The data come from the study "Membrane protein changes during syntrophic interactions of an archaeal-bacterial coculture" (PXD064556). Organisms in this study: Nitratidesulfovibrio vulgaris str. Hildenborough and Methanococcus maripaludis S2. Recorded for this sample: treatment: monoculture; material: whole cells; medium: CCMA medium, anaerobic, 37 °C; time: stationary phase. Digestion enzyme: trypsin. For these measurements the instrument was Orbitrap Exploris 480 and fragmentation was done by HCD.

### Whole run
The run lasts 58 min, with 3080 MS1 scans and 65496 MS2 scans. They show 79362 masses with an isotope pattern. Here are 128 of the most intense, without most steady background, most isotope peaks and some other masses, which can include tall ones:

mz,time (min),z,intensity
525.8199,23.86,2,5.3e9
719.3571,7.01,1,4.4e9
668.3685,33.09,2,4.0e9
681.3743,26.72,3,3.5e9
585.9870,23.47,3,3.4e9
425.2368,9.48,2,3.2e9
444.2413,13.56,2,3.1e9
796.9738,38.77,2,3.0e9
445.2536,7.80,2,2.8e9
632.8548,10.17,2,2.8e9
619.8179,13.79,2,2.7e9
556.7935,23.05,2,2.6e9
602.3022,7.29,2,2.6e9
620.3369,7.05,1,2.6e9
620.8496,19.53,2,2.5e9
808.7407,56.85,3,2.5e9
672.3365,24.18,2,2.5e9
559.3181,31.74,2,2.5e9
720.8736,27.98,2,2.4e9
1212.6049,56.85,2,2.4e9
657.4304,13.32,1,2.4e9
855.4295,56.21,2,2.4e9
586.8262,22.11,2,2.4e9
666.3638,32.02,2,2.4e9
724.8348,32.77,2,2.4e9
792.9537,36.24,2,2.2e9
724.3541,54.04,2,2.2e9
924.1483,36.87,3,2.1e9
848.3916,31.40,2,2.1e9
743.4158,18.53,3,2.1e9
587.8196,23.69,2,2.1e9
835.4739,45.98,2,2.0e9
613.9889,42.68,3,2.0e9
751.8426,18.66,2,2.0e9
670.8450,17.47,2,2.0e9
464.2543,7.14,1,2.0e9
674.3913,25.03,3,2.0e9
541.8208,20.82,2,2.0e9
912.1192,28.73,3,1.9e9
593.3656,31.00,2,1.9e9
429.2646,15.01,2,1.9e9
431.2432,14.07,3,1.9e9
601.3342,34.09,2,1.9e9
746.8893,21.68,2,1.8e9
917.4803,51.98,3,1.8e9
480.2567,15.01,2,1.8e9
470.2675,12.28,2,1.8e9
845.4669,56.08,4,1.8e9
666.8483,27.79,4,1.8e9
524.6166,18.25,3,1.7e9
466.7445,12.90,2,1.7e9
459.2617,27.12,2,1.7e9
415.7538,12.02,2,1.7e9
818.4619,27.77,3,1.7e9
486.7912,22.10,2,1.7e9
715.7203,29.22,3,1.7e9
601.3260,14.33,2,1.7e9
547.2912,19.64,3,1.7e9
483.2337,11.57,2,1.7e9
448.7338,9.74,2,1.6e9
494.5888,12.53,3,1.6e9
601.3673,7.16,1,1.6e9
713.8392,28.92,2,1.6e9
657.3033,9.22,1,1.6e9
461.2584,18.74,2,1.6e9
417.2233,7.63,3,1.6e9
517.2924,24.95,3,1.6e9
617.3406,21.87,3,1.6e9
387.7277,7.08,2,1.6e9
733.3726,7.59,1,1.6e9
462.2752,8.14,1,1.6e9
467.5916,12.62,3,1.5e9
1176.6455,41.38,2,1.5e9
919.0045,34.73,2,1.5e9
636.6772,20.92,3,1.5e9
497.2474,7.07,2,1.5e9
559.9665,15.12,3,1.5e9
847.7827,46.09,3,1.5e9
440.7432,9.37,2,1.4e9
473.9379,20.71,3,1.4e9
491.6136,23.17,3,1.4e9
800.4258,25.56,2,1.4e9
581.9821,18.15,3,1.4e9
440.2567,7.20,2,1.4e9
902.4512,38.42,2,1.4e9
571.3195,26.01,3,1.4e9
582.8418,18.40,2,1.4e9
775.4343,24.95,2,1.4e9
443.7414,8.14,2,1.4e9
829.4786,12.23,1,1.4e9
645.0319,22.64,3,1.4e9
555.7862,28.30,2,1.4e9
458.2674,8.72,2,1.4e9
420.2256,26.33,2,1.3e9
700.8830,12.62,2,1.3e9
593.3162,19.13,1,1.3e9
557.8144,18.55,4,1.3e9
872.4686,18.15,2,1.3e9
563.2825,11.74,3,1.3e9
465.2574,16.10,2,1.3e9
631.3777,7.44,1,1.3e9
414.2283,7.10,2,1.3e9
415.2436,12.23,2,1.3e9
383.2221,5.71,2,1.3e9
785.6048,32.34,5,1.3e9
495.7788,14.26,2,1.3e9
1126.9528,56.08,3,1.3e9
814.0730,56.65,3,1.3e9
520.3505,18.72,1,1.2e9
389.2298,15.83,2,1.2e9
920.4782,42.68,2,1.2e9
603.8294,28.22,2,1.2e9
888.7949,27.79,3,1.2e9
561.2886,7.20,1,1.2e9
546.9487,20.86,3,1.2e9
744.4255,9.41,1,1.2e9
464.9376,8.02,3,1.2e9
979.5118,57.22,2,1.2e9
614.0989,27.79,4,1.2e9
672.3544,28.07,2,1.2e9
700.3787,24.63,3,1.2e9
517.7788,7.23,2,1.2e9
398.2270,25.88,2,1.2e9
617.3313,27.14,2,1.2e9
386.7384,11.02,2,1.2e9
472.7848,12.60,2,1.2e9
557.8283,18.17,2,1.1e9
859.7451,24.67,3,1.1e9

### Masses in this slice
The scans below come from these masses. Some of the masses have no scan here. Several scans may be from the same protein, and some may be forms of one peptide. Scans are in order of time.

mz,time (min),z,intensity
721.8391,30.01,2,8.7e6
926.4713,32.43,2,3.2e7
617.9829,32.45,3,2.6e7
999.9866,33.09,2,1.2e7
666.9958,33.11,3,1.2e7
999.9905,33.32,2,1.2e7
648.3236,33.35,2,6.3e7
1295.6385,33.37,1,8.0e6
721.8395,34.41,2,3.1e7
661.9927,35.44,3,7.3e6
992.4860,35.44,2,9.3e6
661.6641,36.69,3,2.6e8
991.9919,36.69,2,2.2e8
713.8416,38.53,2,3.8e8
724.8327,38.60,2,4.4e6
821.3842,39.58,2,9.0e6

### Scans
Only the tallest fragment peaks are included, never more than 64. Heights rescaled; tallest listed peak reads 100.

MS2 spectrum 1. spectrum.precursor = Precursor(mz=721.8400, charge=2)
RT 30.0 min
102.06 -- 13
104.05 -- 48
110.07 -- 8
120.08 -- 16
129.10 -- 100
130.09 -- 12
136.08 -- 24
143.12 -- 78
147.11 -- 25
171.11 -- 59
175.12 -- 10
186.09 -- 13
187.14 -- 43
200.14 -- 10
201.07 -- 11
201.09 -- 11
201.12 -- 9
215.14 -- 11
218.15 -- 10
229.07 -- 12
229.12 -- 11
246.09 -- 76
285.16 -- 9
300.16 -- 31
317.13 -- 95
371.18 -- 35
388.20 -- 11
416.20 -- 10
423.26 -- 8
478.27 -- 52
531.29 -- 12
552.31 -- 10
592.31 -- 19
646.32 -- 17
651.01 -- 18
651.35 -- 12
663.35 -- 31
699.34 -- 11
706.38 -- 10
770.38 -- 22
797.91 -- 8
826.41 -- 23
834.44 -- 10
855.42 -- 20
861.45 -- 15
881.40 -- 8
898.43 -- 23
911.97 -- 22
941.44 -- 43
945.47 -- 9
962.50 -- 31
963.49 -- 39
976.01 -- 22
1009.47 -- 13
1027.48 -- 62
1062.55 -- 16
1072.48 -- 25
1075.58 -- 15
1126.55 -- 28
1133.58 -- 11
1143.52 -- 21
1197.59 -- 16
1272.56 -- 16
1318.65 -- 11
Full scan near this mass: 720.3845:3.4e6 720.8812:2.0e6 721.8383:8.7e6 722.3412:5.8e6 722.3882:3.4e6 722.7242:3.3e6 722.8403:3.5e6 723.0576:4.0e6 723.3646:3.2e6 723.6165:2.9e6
Sequences that fit:
  MNAVEQAM(+15.99)EYIK, 99%
Fragment annotation: 129.10 is y1-H2O, 317.13 is b3, 246.09 is b2, 1027.48 is y8, 104.05 is imm(M), 963.49 is y8-CH4SO, 300.16 is internal AVE, 1126.55 is y9, 147.11 is y1, 136.08 is imm(Y), 898.43 is y7, 770.38 is y6, 1197.59 is y10, 1062.55 is y9-CH4SO, 1009.47 is y8-H2O, 102.06 is imm(E), 130.09 is y1-NH3, 229.07 is b2-NH3, 1133.58 is y10-CH4SO, 388.20 is a4, 699.34 is y5, 416.20 is b4, 706.38 is y6-CH4SO, 552.31 is y4, 285.16 is internal NAV, 423.26 is y3, 881.40 is y7-NH3

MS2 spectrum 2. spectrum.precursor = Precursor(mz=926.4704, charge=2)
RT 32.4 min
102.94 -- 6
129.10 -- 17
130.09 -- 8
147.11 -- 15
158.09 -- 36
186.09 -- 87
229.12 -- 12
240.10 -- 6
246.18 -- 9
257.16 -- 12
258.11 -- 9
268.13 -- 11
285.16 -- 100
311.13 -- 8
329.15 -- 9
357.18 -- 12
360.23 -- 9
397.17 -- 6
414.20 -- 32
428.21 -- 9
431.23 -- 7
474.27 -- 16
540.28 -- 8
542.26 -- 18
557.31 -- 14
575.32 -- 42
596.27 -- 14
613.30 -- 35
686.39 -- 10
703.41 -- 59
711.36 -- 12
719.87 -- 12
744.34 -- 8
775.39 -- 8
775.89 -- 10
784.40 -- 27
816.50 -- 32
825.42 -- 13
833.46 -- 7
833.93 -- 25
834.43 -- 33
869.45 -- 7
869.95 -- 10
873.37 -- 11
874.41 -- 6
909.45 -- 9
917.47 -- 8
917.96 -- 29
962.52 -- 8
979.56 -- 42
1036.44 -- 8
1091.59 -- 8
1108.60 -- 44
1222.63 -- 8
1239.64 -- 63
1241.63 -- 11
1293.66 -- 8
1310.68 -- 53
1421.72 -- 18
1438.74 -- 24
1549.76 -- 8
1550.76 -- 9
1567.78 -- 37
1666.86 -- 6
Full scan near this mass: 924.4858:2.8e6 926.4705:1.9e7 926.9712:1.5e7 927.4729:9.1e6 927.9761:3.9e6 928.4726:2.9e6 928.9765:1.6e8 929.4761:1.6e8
Sequences that fit:
  NAVEQAMEYIKTNNVK, 99%
Fragment annotation: 285.16 is b3, 186.09 is b2, 1239.64 is y10, 703.41 is y6, 1310.68 is y11, 1108.60 is y9, 575.32 is y5, 979.56 is y8, 1567.78 is y13, 158.09 is a2, 613.30 is b6, 834.43 is y14++ iso1, 816.50 is y7, 414.20 is b4, 917.96 is parent-NH3++, 784.40 is y13++, 833.93 is y14++, 1438.74 is y12, 1421.72 is y12-NH3, 542.26 is b5, 129.10 is y1-H2O, 474.27 is y4, 147.11 is y1, 596.27 is b6-NH3, 557.31 is y5-H2O, 825.42 is y14-NH3++, 229.12 is internal VE, 257.16 is a3, 357.18 is internal VEQ, 711.36 is y12-NH3++, 719.87 is y12++, 268.13 is b3-NH3, 873.37 is b8, 775.89 is y13-NH3++, 869.95 is y15++ iso1, 686.39 is y6-NH3, 1550.76 is y13-NH3, 428.21 is internal AVEQ, 360.23 is y3, 329.15 is internal EQA, 258.11 is internal EQ, 246.18 is y2, 311.13 is internal EQA-H2O, 1036.44 is b9, 775.39 is y13-H2O++, 917.47 is parent-H2O++, 962.52 is y8-NH3, 744.34 is b7, 1549.76 is y13-H2O, 1293.66 is y11-NH3, 130.09 is y1-NH3, 869.45 is y15++, 397.17 is b4-NH3, 240.10 is internal EQ-H2O, 1666.86 is y14

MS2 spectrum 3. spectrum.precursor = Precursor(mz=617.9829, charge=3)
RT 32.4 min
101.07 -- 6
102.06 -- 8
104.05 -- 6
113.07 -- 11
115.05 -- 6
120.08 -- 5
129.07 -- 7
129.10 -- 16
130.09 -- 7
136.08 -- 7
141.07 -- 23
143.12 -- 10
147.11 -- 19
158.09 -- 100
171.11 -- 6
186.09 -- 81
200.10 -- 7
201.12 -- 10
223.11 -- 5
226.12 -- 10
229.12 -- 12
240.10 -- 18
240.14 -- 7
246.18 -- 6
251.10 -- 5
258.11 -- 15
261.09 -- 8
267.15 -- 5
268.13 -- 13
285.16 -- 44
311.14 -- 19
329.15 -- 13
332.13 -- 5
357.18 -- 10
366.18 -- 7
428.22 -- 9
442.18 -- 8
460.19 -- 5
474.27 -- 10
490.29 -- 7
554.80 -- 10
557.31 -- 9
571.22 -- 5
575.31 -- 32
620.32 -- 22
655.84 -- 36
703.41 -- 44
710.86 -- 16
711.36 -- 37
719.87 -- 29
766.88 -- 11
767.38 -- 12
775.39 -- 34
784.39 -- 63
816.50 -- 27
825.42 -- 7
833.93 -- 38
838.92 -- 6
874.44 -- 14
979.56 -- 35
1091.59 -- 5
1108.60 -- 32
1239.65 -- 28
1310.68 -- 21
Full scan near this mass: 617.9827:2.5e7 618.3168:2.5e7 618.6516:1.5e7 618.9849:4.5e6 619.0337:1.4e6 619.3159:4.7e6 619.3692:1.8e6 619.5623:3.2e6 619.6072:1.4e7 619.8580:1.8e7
The same neutral mass as scan 2, at another charge and at about the same time. The peaks in common include that scan's y7, y8, y9, y10, y11, y12++, y13++ and y14++.
Sequences that fit:
  NAVEQAMEYIKTNNVK, 99%
Fragment annotation: 158.09 is a2, 186.09 is b2, 784.39 is y13++, 285.16 is b3, 703.41 is y6, 833.93 is y14++, 711.36 is y12-NH3++, 655.84 is y11++, 979.56 is y8, 775.39 is y13-H2O++, 575.31 is y5, 1108.60 is y9, 719.87 is y12++, 1239.65 is y10, 816.50 is y7, 620.32 is y10++, 1310.68 is y11, 311.14 is internal EQA-H2O, 147.11 is y1, 240.10 is internal EQ-H2O, 129.10 is y1-H2O, 710.86 is y12-H2O++, 258.11 is internal EQ, 329.15 is internal EQA, 268.13 is b3-NH3, 229.12 is internal VE, 554.80 is y9++, 201.12 is internal VE-CO, 474.27 is y4, 143.12 is internal AV-CO, 428.22 is internal AVEQ, 557.31 is y5-H2O, 102.06 is imm(E), 261.09 is internal ME, 130.09 is y1-NH3, 490.29 is y8++, 200.10 is internal QA, 136.08 is imm(Y), 825.42 is y14-NH3++, 246.18 is y2, 171.11 is internal AV, 104.05 is imm(M), 101.07 is imm(Q), 460.19 is internal EQAM, 332.13 is internal AME, 267.15 is b3-H2O

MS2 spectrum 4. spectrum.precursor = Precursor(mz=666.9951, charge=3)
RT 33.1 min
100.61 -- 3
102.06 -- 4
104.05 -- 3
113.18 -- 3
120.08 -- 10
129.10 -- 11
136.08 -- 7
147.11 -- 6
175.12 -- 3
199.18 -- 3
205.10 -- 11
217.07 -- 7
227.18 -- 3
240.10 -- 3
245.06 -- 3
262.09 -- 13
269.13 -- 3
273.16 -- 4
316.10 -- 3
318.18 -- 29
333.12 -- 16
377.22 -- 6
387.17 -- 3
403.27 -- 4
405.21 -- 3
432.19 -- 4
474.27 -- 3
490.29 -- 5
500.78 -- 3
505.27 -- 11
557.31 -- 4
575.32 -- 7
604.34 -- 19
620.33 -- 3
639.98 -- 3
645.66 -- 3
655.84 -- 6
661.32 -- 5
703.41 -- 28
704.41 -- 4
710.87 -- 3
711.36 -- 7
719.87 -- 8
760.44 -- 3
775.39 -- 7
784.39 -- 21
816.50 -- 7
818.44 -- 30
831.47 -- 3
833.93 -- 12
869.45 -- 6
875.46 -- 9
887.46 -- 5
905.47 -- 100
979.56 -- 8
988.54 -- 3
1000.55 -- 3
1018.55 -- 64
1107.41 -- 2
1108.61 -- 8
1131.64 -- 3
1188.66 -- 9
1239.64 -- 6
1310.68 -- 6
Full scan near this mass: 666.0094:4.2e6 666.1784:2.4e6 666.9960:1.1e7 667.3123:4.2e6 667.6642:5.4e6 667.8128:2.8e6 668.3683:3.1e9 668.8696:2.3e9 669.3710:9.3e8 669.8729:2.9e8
Relative to scan 1, this peptide measures about 556.30 Da heavier. Recurring here: that scan's y1. Moved by the same mass: that scan's y3 to 979.56 (y8 here), y4 to 1108.61 (y9 here).
Sequences that fit:
  M(+15.99)NAVEQAMEYIKTNNVK, 99%
Fragment annotation: 703.41 is y6, 784.39 is y13++, 333.12 is b3, 262.09 is b2, 833.93 is y14++, 129.10 is y1-H2O, 1108.61 is y9, 979.56 is y8, 719.87 is y12++, 575.32 is y5, 816.50 is y7, 711.36 is y12-NH3++, 136.08 is imm(Y), 775.39 is y13-H2O++, 869.45 is y15++, 655.84 is y11++, 147.11 is y1, 1239.64 is y10, 1310.68 is y11, 490.29 is y8++, 661.32 is parent-NH3+++, 432.19 is b4, 102.06 is imm(E), 557.31 is y5-H2O, 620.33 is y10++, 316.10 is b3-NH3, 269.13 is b3-CH4SO, 645.66 is parent-CH4SO+++, 710.87 is y12-H2O++, 104.05 is imm(M), 245.06 is b2-NH3, 474.27 is y4

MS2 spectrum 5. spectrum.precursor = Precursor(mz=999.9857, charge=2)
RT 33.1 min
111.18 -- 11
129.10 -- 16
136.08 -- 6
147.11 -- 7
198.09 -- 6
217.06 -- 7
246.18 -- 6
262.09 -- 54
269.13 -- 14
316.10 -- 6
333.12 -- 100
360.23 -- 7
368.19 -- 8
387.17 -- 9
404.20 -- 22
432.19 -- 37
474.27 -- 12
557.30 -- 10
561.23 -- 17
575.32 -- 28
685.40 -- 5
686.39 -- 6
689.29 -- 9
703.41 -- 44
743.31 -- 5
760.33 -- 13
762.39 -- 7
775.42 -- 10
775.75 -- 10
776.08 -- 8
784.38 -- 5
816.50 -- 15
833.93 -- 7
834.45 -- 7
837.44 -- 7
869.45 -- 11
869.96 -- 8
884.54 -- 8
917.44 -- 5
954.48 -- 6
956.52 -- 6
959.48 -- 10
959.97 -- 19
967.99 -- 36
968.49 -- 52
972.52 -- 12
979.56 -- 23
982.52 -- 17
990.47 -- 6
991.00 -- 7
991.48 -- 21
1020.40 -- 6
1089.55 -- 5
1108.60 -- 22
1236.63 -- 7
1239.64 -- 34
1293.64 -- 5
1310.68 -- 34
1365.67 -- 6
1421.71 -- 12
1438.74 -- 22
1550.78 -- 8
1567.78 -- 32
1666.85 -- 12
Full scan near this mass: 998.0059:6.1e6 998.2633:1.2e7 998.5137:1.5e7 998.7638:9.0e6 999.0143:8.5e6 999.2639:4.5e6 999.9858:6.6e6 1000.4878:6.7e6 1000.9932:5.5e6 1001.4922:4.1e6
The same neutral mass as scan 4, at another charge and at about the same time. Shared peaks include that scan's y6, y7, y8, y9, y10, y11, y14++ and y15++.
Sequences that fit:
  M(+15.99)NAVEQAMEYIKTNNVK, 99%
Fragment annotation: 333.12 is b3, 262.09 is b2, 968.49 is parent-CH4SO++ iso1, 703.41 is y6, 432.19 is b4, 967.99 is parent-CH4SO++, 1239.64 is y10, 1310.68 is y11, 1567.78 is y13, 575.32 is y5, 979.56 is y8, 1108.60 is y9, 404.20 is a4, 1438.74 is y12, 991.48 is parent-NH3++, 561.23 is b5, 129.10 is y1-H2O, 816.50 is y7, 269.13 is b3-CH4SO, 760.33 is b7, 1666.85 is y14, 1421.71 is y12-NH3, 474.27 is y4, 869.45 is y15++, 557.30 is y5-H2O, 689.29 is b6, 368.19 is b4-CH4SO, 360.23 is y3, 833.93 is y14++, 147.11 is y1, 136.08 is imm(Y), 316.10 is b3-NH3, 198.09 is b2-CH4SO, 246.18 is y2, 686.39 is y6-NH3, 1293.64 is y11-NH3, 743.31 is b7-NH3, 685.40 is y6-H2O

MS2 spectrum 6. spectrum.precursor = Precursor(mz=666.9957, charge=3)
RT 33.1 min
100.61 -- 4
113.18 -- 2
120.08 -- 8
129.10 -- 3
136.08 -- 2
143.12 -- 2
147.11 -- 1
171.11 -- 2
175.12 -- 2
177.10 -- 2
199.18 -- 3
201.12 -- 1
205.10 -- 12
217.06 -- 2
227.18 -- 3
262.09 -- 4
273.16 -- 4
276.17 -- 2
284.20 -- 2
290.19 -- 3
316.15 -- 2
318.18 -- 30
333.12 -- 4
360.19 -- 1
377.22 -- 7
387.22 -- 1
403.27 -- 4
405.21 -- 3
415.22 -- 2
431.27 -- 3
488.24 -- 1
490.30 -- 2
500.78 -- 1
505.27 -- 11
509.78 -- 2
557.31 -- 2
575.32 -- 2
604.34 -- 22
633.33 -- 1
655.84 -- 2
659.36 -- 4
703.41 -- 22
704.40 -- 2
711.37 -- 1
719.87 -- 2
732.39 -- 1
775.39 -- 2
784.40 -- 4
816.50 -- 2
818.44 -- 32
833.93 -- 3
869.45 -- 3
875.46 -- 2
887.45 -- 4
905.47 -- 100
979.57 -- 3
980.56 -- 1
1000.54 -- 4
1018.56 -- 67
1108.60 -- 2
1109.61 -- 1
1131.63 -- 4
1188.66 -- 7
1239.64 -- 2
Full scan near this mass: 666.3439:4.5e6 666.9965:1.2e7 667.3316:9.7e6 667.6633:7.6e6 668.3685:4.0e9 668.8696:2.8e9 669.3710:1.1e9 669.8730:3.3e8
The same precursor as scan 4 and at about the same time. The peaks in common include scan 4's y8, y9, y10, y11++, y12++, y13++, y14++ and y15++.
Sequences that fit:
  M(+15.99)NAVEQAMEYIKTNNVK, 90%
Fragment annotation: 703.41 is y6, 262.09 is b2, 784.40 is y13++, 333.12 is b3, 869.45 is y15++, 129.10 is y1-H2O, 833.93 is y14++, 979.57 is y8, 557.31 is y5-H2O, 575.32 is y5, 719.87 is y12++, 1108.60 is y9, 816.50 is y7, 775.39 is y13-H2O++, 1239.64 is y10, 655.84 is y11++, 136.08 is imm(Y), 147.11 is y1, 711.37 is y12-NH3++

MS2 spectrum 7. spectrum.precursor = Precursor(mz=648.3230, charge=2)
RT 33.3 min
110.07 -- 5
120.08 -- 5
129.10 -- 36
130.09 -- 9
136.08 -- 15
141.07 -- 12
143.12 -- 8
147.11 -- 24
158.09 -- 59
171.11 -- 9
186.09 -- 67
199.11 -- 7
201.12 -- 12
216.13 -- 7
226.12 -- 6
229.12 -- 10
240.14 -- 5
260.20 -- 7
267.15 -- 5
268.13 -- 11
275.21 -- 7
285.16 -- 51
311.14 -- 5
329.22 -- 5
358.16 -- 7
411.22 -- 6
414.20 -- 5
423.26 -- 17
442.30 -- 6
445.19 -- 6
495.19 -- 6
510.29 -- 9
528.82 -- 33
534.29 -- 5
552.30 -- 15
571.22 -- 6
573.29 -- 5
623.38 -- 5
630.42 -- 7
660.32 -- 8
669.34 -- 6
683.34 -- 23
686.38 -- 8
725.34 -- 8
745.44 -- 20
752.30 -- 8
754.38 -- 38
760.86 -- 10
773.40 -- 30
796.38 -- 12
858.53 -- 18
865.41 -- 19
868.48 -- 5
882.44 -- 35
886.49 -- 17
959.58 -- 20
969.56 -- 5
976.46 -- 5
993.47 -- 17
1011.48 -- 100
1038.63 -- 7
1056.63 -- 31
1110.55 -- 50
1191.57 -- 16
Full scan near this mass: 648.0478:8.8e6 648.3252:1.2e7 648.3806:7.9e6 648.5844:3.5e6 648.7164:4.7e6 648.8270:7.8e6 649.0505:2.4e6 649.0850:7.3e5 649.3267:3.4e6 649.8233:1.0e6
Relative to scan 2, the neutral mass is about 556.29 Da lighter. Recurring here: that scan's b2, b3, b4 and y1. Moved by the same mass: that scan's y7 to 260.20 (y2 here), y8 to 423.26 (y3 here), y9 to 552.30 (y4 here), y10 to 683.34 (y5 here), y11 to 754.38 (y6 here).
Sequences that fit:
  NAVEQAMEYIK, 99%
Fragment annotation: 1011.48 is y8, 186.09 is b2, 158.09 is a2, 285.16 is b3, 1110.55 is y9, 754.38 is y6, 129.10 is y1-H2O, 882.44 is y7, 147.11 is y1, 683.34 is y5, 865.41 is y7-NH3, 993.47 is y8-H2O, 423.26 is y3, 136.08 is imm(Y), 552.30 is y4, 268.13 is b3-NH3, 229.12 is internal VE, 130.09 is y1-NH3, 171.11 is internal AV, 143.12 is internal AV-CO, 260.20 is y2, 414.20 is b4, 267.15 is b3-H2O, 534.29 is y4-H2O
Probable co-eluting peptide: ISKIESDLPTIDELLKK, charge 3, m/z 648.04; its peaks: 201.12 is b2, 275.21 is y2, 329.22 is b3, 442.30 is b4, 630.42 is y5, 745.44 is y6, 773.40 is b7, 858.53 is y7, 886.49 is b8, 959.58 is y8, 1056.63 is y9

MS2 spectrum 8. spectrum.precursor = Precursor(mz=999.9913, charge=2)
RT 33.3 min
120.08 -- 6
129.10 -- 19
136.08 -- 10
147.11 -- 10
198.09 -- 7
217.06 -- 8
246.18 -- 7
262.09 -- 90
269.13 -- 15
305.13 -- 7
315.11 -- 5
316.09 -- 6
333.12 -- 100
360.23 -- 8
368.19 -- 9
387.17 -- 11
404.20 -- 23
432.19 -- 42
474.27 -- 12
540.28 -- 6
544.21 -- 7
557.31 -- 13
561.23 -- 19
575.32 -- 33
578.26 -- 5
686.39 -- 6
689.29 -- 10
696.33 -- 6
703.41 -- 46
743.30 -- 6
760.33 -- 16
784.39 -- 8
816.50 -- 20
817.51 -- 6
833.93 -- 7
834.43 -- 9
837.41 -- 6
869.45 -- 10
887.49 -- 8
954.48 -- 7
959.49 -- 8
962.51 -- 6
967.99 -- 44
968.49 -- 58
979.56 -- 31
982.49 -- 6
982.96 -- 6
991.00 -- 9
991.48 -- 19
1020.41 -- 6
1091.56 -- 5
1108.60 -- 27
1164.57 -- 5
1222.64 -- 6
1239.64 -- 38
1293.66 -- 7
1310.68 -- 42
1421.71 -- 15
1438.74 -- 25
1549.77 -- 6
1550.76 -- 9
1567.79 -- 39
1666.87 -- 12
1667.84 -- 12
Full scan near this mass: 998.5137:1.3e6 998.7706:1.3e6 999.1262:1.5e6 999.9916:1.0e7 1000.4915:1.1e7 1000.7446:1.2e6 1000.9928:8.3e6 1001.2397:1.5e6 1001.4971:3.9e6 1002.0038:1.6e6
Same neutral mass as scan 6, in a different charge state and at about the same time. The peaks in common include that scan's y6, y7, y8, y9, y10, y13++, y14++ and y15++.
Sequences that fit:
  M(+15.99)NAVEQAMEYIKTNNVK, 99%
Fragment annotation: 333.12 is b3, 262.09 is b2, 968.49 is parent-CH4SO++ iso1, 703.41 is y6, 967.99 is parent-CH4SO++, 432.19 is b4, 1310.68 is y11, 1567.79 is y13, 1239.64 is y10, 575.32 is y5, 979.56 is y8, 1108.60 is y9, 1438.74 is y12, 404.20 is a4, 816.50 is y7, 561.23 is b5, 129.10 is y1-H2O, 760.33 is b7, 269.13 is b3-CH4SO, 1421.71 is y12-NH3, 557.31 is y5-H2O, 474.27 is y4, 689.29 is b6, 136.08 is imm(Y), 869.45 is y15++, 147.11 is y1, 1550.76 is y13-NH3, 368.19 is b4-CH4SO, 834.43 is y14++ iso1, 360.23 is y3, 784.39 is y13++, 198.09 is b2-CH4SO, 544.21 is b5-NH3, 305.13 is a3, 1293.66 is y11-NH3, 246.18 is y2, 833.93 is y14++, 316.09 is b3-NH3, 743.30 is b7-NH3, 1020.41 is b9, 1549.77 is y13-H2O, 315.11 is b3-H2O

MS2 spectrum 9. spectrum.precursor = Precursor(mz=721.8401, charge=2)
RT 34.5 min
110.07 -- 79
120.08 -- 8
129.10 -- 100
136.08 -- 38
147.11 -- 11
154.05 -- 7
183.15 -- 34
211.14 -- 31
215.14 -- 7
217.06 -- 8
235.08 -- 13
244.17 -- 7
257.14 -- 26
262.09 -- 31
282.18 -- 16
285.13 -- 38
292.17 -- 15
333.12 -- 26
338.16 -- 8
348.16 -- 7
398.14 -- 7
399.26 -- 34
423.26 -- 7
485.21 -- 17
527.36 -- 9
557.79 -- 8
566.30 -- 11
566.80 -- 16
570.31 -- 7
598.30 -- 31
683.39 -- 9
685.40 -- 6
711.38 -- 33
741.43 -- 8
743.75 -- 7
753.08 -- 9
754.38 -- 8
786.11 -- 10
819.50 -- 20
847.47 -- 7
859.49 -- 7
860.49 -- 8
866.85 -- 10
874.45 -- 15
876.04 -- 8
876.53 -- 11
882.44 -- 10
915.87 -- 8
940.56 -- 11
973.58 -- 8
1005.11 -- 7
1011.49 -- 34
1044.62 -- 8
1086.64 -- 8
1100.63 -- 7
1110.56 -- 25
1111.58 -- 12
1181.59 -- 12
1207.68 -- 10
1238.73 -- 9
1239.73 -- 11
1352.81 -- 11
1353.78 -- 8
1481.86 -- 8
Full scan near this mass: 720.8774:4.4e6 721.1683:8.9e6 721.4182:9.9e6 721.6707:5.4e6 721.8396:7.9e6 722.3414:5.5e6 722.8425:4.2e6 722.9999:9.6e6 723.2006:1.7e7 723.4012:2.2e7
Compared with scan 5, this peptide measures about 556.29 Da lighter. The peaks in common include scan 5's b2, b3 and y1. Shifted by that mass: that scan's y8 to 423.26 (y3 here), y11 to 754.38 (y6 here), y12 to 882.44 (y7 here), y13 to 1011.49 (y8 here), y14 to 1110.56 (y9 here).
Sequences that fit:
  M(+15.99)NAVEQAMEYIK, 99%
Fragment annotation: 129.10 is y1-H2O, 136.08 is imm(Y), 1011.49 is y8, 262.09 is b2, 333.12 is b3, 1110.56 is y9, 1181.59 is y10, 147.11 is y1, 882.44 is y7, 754.38 is y6, 423.26 is y3

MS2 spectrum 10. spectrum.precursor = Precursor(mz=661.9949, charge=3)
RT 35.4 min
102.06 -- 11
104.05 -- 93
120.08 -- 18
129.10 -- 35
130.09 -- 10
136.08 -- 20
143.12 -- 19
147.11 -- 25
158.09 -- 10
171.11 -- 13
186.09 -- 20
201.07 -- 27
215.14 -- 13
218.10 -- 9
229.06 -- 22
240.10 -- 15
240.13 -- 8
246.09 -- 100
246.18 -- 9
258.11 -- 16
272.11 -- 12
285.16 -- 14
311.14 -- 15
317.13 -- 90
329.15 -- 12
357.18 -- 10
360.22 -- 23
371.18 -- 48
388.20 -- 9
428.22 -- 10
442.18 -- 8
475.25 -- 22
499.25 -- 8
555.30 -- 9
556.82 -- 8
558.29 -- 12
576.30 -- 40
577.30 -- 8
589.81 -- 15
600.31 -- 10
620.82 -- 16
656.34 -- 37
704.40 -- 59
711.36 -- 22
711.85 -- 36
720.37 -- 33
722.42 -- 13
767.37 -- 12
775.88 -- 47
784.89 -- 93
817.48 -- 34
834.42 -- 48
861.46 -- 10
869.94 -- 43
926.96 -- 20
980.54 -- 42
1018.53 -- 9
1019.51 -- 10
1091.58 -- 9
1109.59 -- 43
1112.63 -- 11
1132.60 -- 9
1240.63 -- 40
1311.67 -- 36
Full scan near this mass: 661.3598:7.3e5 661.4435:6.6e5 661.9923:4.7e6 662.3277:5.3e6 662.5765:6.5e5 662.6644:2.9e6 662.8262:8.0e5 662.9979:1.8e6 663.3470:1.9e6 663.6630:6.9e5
Relative to scan 5, the neutral mass is about 14.99 Da lighter. Recurring here: scan 5's y1, y2 and y3.
Sequences that fit:
  MNAVEQAMEYIKTN(+0.98)NVK, 95%
Fragment annotation: 246.09 is b2, 104.05 is imm(M), 784.89 is y13++, 317.13 is b3, 704.40 is y6, 834.42 is y14++, 775.88 is y13-H2O++, 1109.59 is y9, 869.94 is y15++, 980.54 is y8, 576.30 is y5, 1240.63 is y10, 656.34 is y11++, 711.85 is y12-NH3++, 1311.67 is y11, 129.10 is y1-H2O, 817.48 is y7, 720.37 is y12++, 147.11 is y1, 360.22 is y3, 229.06 is b2-NH3, 475.25 is y4, 711.36 is y12-H2O++, 136.08 is imm(Y), 186.09 is internal NA, 926.96 is y16++, 143.12 is internal AV-CO, 620.82 is y10++, 258.11 is internal EQ, 240.10 is internal EQ-H2O, 311.14 is internal EQA-H2O, 285.16 is internal NAV, 171.11 is internal AV, 558.29 is y5-H2O, 329.15 is internal EQA, 102.06 is imm(E), 130.09 is y1-NH3, 428.22 is internal AVEQ, 158.09 is internal NA-CO, 357.18 is internal VEQ, 246.18 is y2, 555.30 is y9++, 1091.58 is y9-H2O, 218.10 is a2

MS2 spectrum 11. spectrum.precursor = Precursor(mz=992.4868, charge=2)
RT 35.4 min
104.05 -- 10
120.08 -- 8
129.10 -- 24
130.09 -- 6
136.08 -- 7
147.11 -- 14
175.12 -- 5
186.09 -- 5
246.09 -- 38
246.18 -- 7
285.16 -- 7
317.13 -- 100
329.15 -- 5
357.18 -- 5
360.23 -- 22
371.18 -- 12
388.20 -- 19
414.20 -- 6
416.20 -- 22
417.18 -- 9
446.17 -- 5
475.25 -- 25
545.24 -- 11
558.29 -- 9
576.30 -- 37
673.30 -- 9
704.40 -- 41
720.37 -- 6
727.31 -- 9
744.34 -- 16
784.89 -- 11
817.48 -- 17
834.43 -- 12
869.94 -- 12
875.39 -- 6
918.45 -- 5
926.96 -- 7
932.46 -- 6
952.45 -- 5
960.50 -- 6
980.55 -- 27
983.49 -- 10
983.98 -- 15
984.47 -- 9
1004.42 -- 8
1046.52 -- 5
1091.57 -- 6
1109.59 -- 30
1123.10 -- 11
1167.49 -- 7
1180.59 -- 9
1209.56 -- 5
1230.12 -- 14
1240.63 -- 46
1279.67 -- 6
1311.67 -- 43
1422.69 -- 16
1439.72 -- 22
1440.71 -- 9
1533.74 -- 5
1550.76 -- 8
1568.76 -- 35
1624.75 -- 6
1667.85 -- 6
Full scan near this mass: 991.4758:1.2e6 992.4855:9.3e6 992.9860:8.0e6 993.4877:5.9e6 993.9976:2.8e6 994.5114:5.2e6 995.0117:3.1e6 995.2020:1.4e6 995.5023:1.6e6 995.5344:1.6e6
The same neutral mass as scan 10, at another charge and at about the same time. Shared peaks include scan 10's y9, y10, y11, y12++, y13++, y14++, y15++ and y16++.
Sequences that fit:
  MNAVEQAMEYIKTN(+0.98)NVK, 99%
Fragment annotation: 317.13 is b3, 1240.63 is y10, 1311.67 is y11, 704.40 is y6, 246.09 is b2, 576.30 is y5, 1568.76 is y13, 1109.59 is y9, 980.55 is y8, 475.25 is y4, 129.10 is y1-H2O, 1439.72 is y12, 416.20 is b4, 360.23 is y3, 388.20 is a4, 817.48 is y7, 744.34 is b7, 1422.69 is y12-NH3, 983.98 is parent-NH3++, 147.11 is y1, 834.43 is y14++, 869.94 is y15++, 545.24 is b5, 784.89 is y13++, 104.05 is imm(M), 727.31 is b7-NH3, 558.29 is y5-H2O, 673.30 is b6, 1004.42 is b9, 1550.76 is y13-H2O, 285.16 is internal NAV, 926.96 is y16++, 1167.49 is b10, 136.08 is imm(Y), 246.18 is y2, 1624.75 is b14, 130.09 is y1-NH3, 720.37 is y12++, 1667.85 is y14, 414.20 is internal NAVE, 1091.57 is y9-H2O, 186.09 is internal NA, 918.45 is y16-NH3++, 329.15 is internal EQA, 357.18 is internal VEQ

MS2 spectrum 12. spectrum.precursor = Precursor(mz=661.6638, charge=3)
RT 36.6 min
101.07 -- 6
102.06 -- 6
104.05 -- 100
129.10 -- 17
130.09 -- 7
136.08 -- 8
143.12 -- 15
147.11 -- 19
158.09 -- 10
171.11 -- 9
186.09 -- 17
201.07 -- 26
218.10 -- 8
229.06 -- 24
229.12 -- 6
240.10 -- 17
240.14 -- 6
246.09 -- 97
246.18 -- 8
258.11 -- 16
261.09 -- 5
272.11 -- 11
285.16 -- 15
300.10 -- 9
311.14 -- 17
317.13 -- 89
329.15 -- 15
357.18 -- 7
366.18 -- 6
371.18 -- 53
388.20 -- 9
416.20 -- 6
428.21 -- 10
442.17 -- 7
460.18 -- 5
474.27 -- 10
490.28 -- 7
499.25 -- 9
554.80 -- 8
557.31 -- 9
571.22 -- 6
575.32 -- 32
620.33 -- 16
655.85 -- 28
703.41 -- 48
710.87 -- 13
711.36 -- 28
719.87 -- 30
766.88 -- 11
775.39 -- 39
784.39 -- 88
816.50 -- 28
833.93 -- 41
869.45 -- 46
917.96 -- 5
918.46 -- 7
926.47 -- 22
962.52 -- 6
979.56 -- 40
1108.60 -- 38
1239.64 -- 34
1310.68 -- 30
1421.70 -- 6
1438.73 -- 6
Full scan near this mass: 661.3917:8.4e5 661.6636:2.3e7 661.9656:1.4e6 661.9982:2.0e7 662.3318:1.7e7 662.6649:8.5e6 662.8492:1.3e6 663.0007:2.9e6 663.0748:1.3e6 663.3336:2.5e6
Compared with scan 11, the neutral mass is about 0.99 Da lighter. Shared peaks include scan 11's b2, b3, b4, y1 and y2. Shifted by that mass: that scan's y4 to 474.27, y5 to 575.32, y6 to 703.41, y7 to 816.50, y8 to 979.56.
Sequences that fit:
  MNAVEQAMEYIKTNNVK, 99%
Fragment annotation: 104.05 is imm(M), 246.09 is b2, 317.13 is b3, 784.39 is y13++, 703.41 is y6, 869.45 is y15++, 833.93 is y14++, 979.56 is y8, 775.39 is y13-H2O++, 1108.60 is y9, 1239.64 is y10, 575.32 is y5, 1310.68 is y11, 719.87 is y12++, 816.50 is y7, 711.36 is y12-NH3++, 655.85 is y11++, 229.06 is b2-NH3, 926.47 is y16++, 147.11 is y1, 186.09 is internal NA, 311.14 is internal EQA-H2O, 129.10 is y1-H2O, 240.10 is internal EQ-H2O, 620.33 is y10++, 258.11 is internal EQ, 143.12 is internal AV-CO, 285.16 is internal NAV, 329.15 is internal EQA, 710.87 is y12-H2O++, 158.09 is internal NA-CO, 474.27 is y4, 428.21 is internal AVEQ, 557.31 is y5-H2O, 171.11 is internal AV, 300.10 is b3-NH3, 388.20 is a4, 246.18 is y2, 218.10 is a2, 554.80 is y9++, 136.08 is imm(Y), 130.09 is y1-NH3, 490.28 is y8++, 918.46 is y16-NH3++ iso1, 1421.70 is y12-NH3, 416.20 is b4, 101.07 is imm(Q), 1438.73 is y12, 102.06 is imm(E), 229.12 is internal VE, 261.09 is internal ME, 460.18 is internal EQAM, 917.96 is y16-NH3++

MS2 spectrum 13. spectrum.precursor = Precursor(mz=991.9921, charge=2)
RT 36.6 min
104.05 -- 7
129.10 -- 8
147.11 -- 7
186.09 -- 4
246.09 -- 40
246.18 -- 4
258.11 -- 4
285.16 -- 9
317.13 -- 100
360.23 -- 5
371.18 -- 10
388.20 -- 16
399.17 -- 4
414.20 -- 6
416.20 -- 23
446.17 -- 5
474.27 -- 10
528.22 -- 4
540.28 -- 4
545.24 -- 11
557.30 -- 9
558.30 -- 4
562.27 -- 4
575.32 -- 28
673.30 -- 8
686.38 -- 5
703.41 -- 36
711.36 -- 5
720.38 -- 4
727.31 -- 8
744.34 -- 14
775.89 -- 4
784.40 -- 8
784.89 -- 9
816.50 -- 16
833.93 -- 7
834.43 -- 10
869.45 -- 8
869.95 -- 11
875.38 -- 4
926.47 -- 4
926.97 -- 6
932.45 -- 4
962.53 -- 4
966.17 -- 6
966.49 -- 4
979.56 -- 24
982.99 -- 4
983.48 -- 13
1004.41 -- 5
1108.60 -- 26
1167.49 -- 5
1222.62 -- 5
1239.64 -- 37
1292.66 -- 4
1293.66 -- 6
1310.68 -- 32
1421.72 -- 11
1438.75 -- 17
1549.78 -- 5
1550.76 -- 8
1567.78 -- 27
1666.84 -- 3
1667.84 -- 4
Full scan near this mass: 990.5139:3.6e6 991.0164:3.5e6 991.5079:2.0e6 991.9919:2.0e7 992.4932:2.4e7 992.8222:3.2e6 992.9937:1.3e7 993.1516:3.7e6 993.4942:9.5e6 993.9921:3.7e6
Same neutral mass as scan 12, in a different charge state and at about the same time. Shared peaks include that scan's y9, y10, y11, y12, y13++, y14++, y15++ and y16++.
Sequences that fit:
  MNAVEQAMEYIKTNNVK, 99%
Fragment annotation: 317.13 is b3, 246.09 is b2, 1239.64 is y10, 703.41 is y6, 1310.68 is y11, 575.32 is y5, 1567.78 is y13, 1108.60 is y9, 979.56 is y8, 416.20 is b4, 1438.75 is y12, 388.20 is a4, 816.50 is y7, 744.34 is b7, 983.48 is parent-NH3++, 1421.72 is y12-NH3, 545.24 is b5, 869.95 is y15++ iso1, 834.43 is y14++ iso1, 474.27 is y4, 285.16 is internal NAV, 784.89 is y13++ iso1, 557.30 is y5-H2O, 1550.76 is y13-NH3, 869.45 is y15++, 129.10 is y1-H2O, 673.30 is b6, 784.40 is y13++, 727.31 is b7-NH3, 833.93 is y14++, 147.11 is y1, 104.05 is imm(M), 414.20 is internal NAVE, 926.97 is y16++ iso1, 1293.66 is y11-NH3, 1549.78 is y13-H2O, 1004.41 is b9, 711.36 is y12-NH3++, 686.38 is y6-NH3, 1222.62 is y10-NH3, 360.23 is y3, 1167.49 is b10, 246.18 is y2, 1667.84 is y14 iso1, 962.53 is y8-NH3, 186.09 is internal NA, 1292.66 is y11-H2O, 528.22 is b5-NH3, 258.11 is internal EQ, 399.17 is b4-NH3, 926.47 is y16++, 982.99 is parent-H2O++, 875.38 is b8, 1666.84 is y14

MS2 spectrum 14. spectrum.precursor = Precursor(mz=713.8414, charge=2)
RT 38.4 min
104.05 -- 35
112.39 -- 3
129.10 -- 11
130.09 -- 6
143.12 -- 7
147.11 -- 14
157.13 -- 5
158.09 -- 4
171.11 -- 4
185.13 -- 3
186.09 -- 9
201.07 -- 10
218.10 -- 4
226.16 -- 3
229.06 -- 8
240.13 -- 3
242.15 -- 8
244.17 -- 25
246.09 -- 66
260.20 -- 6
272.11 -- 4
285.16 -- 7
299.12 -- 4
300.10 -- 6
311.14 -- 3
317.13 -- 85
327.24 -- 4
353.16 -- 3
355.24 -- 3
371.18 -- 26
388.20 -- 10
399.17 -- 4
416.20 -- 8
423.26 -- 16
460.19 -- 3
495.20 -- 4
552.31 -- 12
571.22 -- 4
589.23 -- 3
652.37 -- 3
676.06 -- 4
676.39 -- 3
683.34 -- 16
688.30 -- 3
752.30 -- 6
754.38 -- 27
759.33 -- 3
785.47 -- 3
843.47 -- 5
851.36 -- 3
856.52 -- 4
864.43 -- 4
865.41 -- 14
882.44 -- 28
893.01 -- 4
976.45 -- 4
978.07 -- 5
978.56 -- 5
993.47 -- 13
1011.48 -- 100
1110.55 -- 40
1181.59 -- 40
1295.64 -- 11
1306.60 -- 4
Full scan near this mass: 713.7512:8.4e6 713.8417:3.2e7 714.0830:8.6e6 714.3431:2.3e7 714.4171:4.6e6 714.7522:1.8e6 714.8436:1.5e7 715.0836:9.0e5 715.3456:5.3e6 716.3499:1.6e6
Against scan 1, this peptide measures about 16.00 Da lighter. The peaks in common include that scan's b2, b3, b4, y1, y3 and y4. Moved by the same mass: that scan's y5 to 683.34, y6 to 754.38, y7 to 882.44, y8 to 1011.48, y9 to 1110.55.
Sequences that fit:
  MNAVEQAMEYIK, 99%
Fragment annotation: 1011.48 is y8, 317.13 is b3, 246.09 is b2, 1110.55 is y9, 1181.59 is y10, 104.05 is imm(M), 882.44 is y7, 754.38 is y6, 423.26 is y3, 683.34 is y5, 147.11 is y1, 865.41 is y7-NH3, 993.47 is y8-H2O, 552.31 is y4, 129.10 is y1-H2O, 1295.64 is y11, 388.20 is a4, 186.09 is internal NA, 229.06 is b2-NH3, 416.20 is b4, 285.16 is internal NAV, 143.12 is internal AV-CO, 260.20 is y2, 130.09 is y1-NH3, 300.10 is b3-NH3, 171.11 is internal AV, 158.09 is internal NA-CO, 495.20 is internal AMEY, 399.17 is b4-NH3, 864.43 is y7-H2O, 218.10 is a2, 299.12 is b3-H2O, 460.19 is internal EQAM
Probable co-eluting peptide: LAGLVSKEEVEKALLDSIPK, charge 3, m/z 713.75; its peaks: 185.13 is b2, 242.15 is b3, 244.17 is y2, 355.24 is b4, 785.47 is y7, 856.52 is y8

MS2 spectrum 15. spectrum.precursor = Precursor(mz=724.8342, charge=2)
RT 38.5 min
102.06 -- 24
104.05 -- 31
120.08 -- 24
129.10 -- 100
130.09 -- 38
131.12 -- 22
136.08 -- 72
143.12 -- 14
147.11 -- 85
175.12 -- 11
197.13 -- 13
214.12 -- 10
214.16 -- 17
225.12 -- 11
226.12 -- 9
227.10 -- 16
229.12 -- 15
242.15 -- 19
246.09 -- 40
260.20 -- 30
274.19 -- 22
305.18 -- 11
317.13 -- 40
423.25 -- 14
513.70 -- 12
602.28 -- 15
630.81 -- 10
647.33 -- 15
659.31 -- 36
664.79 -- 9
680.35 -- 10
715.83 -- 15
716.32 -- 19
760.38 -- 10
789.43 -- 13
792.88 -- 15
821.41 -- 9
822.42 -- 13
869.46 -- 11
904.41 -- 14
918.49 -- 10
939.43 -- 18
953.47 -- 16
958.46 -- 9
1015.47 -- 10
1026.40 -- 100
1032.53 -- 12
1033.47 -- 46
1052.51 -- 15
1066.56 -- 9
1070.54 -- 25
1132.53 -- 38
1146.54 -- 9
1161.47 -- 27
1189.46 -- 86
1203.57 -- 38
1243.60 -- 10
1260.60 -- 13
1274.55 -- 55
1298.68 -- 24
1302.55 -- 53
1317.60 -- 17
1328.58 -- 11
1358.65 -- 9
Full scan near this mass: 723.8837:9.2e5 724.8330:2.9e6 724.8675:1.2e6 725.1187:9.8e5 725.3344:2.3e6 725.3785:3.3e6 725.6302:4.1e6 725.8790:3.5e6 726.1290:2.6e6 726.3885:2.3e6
Against scan 14, the neutral mass is about 21.99 Da heavier. The peaks in common include scan 14's b2, b3, y1 and y2. Shifted by that mass: that scan's y7 to 904.41, y8 to 1033.47, y9 to 1132.53, y10 to 1203.57.
Sequences that fit:
  MNAVEQAMEYIK + a sodium ion in place of a proton (+21.982 Da) (site open), 90%
Fragment annotation: 1026.40 is b9, 129.10 is y1-H2O, 1189.46 is b10, 147.11 is y1, 136.08 is imm(Y), 1274.55 is a11, 1302.55 is b11, 1033.47 is y8, 317.13 is b3, 246.09 is b2, 130.09 is y1-NH3, 1132.53 is y9, 1203.57 is y10, 659.31 is y11++, 104.05 is imm(M), 260.20 is y2, 1161.47 is a10, 102.06 is imm(E), 716.32 is parent-NH3++, 602.28 is y10++, 715.83 is parent-H2O++, 229.12 is internal VE, 904.41 is y7

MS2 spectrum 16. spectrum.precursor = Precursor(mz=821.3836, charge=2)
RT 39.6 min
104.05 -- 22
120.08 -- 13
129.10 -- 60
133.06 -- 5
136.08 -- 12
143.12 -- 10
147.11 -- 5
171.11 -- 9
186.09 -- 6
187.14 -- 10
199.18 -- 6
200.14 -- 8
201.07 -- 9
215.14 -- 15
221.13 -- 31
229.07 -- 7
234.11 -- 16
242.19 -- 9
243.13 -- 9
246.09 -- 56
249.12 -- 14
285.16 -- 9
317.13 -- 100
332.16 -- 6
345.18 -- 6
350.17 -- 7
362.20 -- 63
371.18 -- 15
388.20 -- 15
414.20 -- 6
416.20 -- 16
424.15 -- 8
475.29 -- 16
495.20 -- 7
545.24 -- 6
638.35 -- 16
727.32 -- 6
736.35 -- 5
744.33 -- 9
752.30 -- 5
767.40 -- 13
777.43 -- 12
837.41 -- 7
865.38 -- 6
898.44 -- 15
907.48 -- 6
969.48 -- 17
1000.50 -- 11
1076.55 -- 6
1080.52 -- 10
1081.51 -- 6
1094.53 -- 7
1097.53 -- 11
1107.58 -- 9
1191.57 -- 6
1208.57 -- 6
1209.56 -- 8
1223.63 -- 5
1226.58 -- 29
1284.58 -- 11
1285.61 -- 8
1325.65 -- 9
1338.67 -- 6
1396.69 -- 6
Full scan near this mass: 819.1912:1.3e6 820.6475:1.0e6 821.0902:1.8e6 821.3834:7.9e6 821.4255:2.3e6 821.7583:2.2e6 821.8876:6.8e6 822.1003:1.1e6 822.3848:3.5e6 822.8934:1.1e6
Relative to scan 14, this peptide measures about 215.08 Da heavier. Shared peaks include scan 14's b2, b3 and b4. Moved by the same mass: that scan's y1 to 362.20 (y3 here), y2 to 475.29 (y4 here), y3 to 638.35 (y5 here), y4 to 767.40 (y6 here), y5 to 898.44 (y7 here).
Sequences that fit:
  MNAVEQAMEYIKTN, 99%
Fragment annotation: 317.13 is b3, 362.20 is y3, 246.09 is b2, 1226.58 is y10, 104.05 is imm(M), 969.48 is y8, 638.35 is y5, 475.29 is y4, 234.11 is y2, 416.20 is b4, 388.20 is a4, 898.44 is y7, 767.40 is y6, 136.08 is imm(Y), 1097.53 is y9, 1080.52 is y9-NH3, 143.12 is internal AV-CO, 242.19 is internal IK, 285.16 is internal NAV, 171.11 is internal AV, 1325.65 is y11, 744.33 is b7, 424.15 is internal MEY, 1209.56 is y10-NH3, 495.20 is internal AMEY, 229.07 is b2-NH3, 1208.57 is y10-H2O, 727.32 is b7-NH3, 186.09 is internal NA, 545.24 is b5, 1396.69 is y12, 414.20 is internal NAVE, 345.18 is y3-NH3, 133.06 is y1

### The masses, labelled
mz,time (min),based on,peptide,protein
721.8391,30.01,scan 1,MNAVEQAM(+15.99)EYIK,glnA
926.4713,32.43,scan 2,NAVEQAMEYIKTNNVK,glnA
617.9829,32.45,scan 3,NAVEQAMEYIKTNNVK,glnA
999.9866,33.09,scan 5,M(+15.99)NAVEQAMEYIKTNNVK,glnA
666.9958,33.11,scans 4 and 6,M(+15.99)NAVEQAMEYIKTNNVK,glnA
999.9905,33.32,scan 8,M(+15.99)NAVEQAMEYIKTNNVK,glnA
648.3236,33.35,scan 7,NAVEQAMEYIK,glnA
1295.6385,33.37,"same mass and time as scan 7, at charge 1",NAVEQAMEYIK,glnA
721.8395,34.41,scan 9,M(+15.99)NAVEQAMEYIK,glnA
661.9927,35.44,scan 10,MNAVEQAMEYIKTN(+0.98)NVK,glnA
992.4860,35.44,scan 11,MNAVEQAMEYIKTN(+0.98)NVK,glnA
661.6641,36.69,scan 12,MNAVEQAMEYIKTNNVK,glnA
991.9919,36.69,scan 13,MNAVEQAMEYIKTNNVK,glnA
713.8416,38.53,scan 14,MNAVEQAMEYIK,glnA
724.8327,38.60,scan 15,"MNAVEQAMEYIK plus a sodium ion in place of a proton (+21.982 Da), site not determined",glnA
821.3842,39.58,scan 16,MNAVEQAMEYIKTN,glnA

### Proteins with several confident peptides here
- Scans 1, 2, 3, 4, 5, 6, 7, 8, 9, 10, 11, 12, 13, 14, 15 and 16: 5 peptides of Glutamine synthetase (glnA, O59648). These scans cover residues 1-17 of its 446 residues.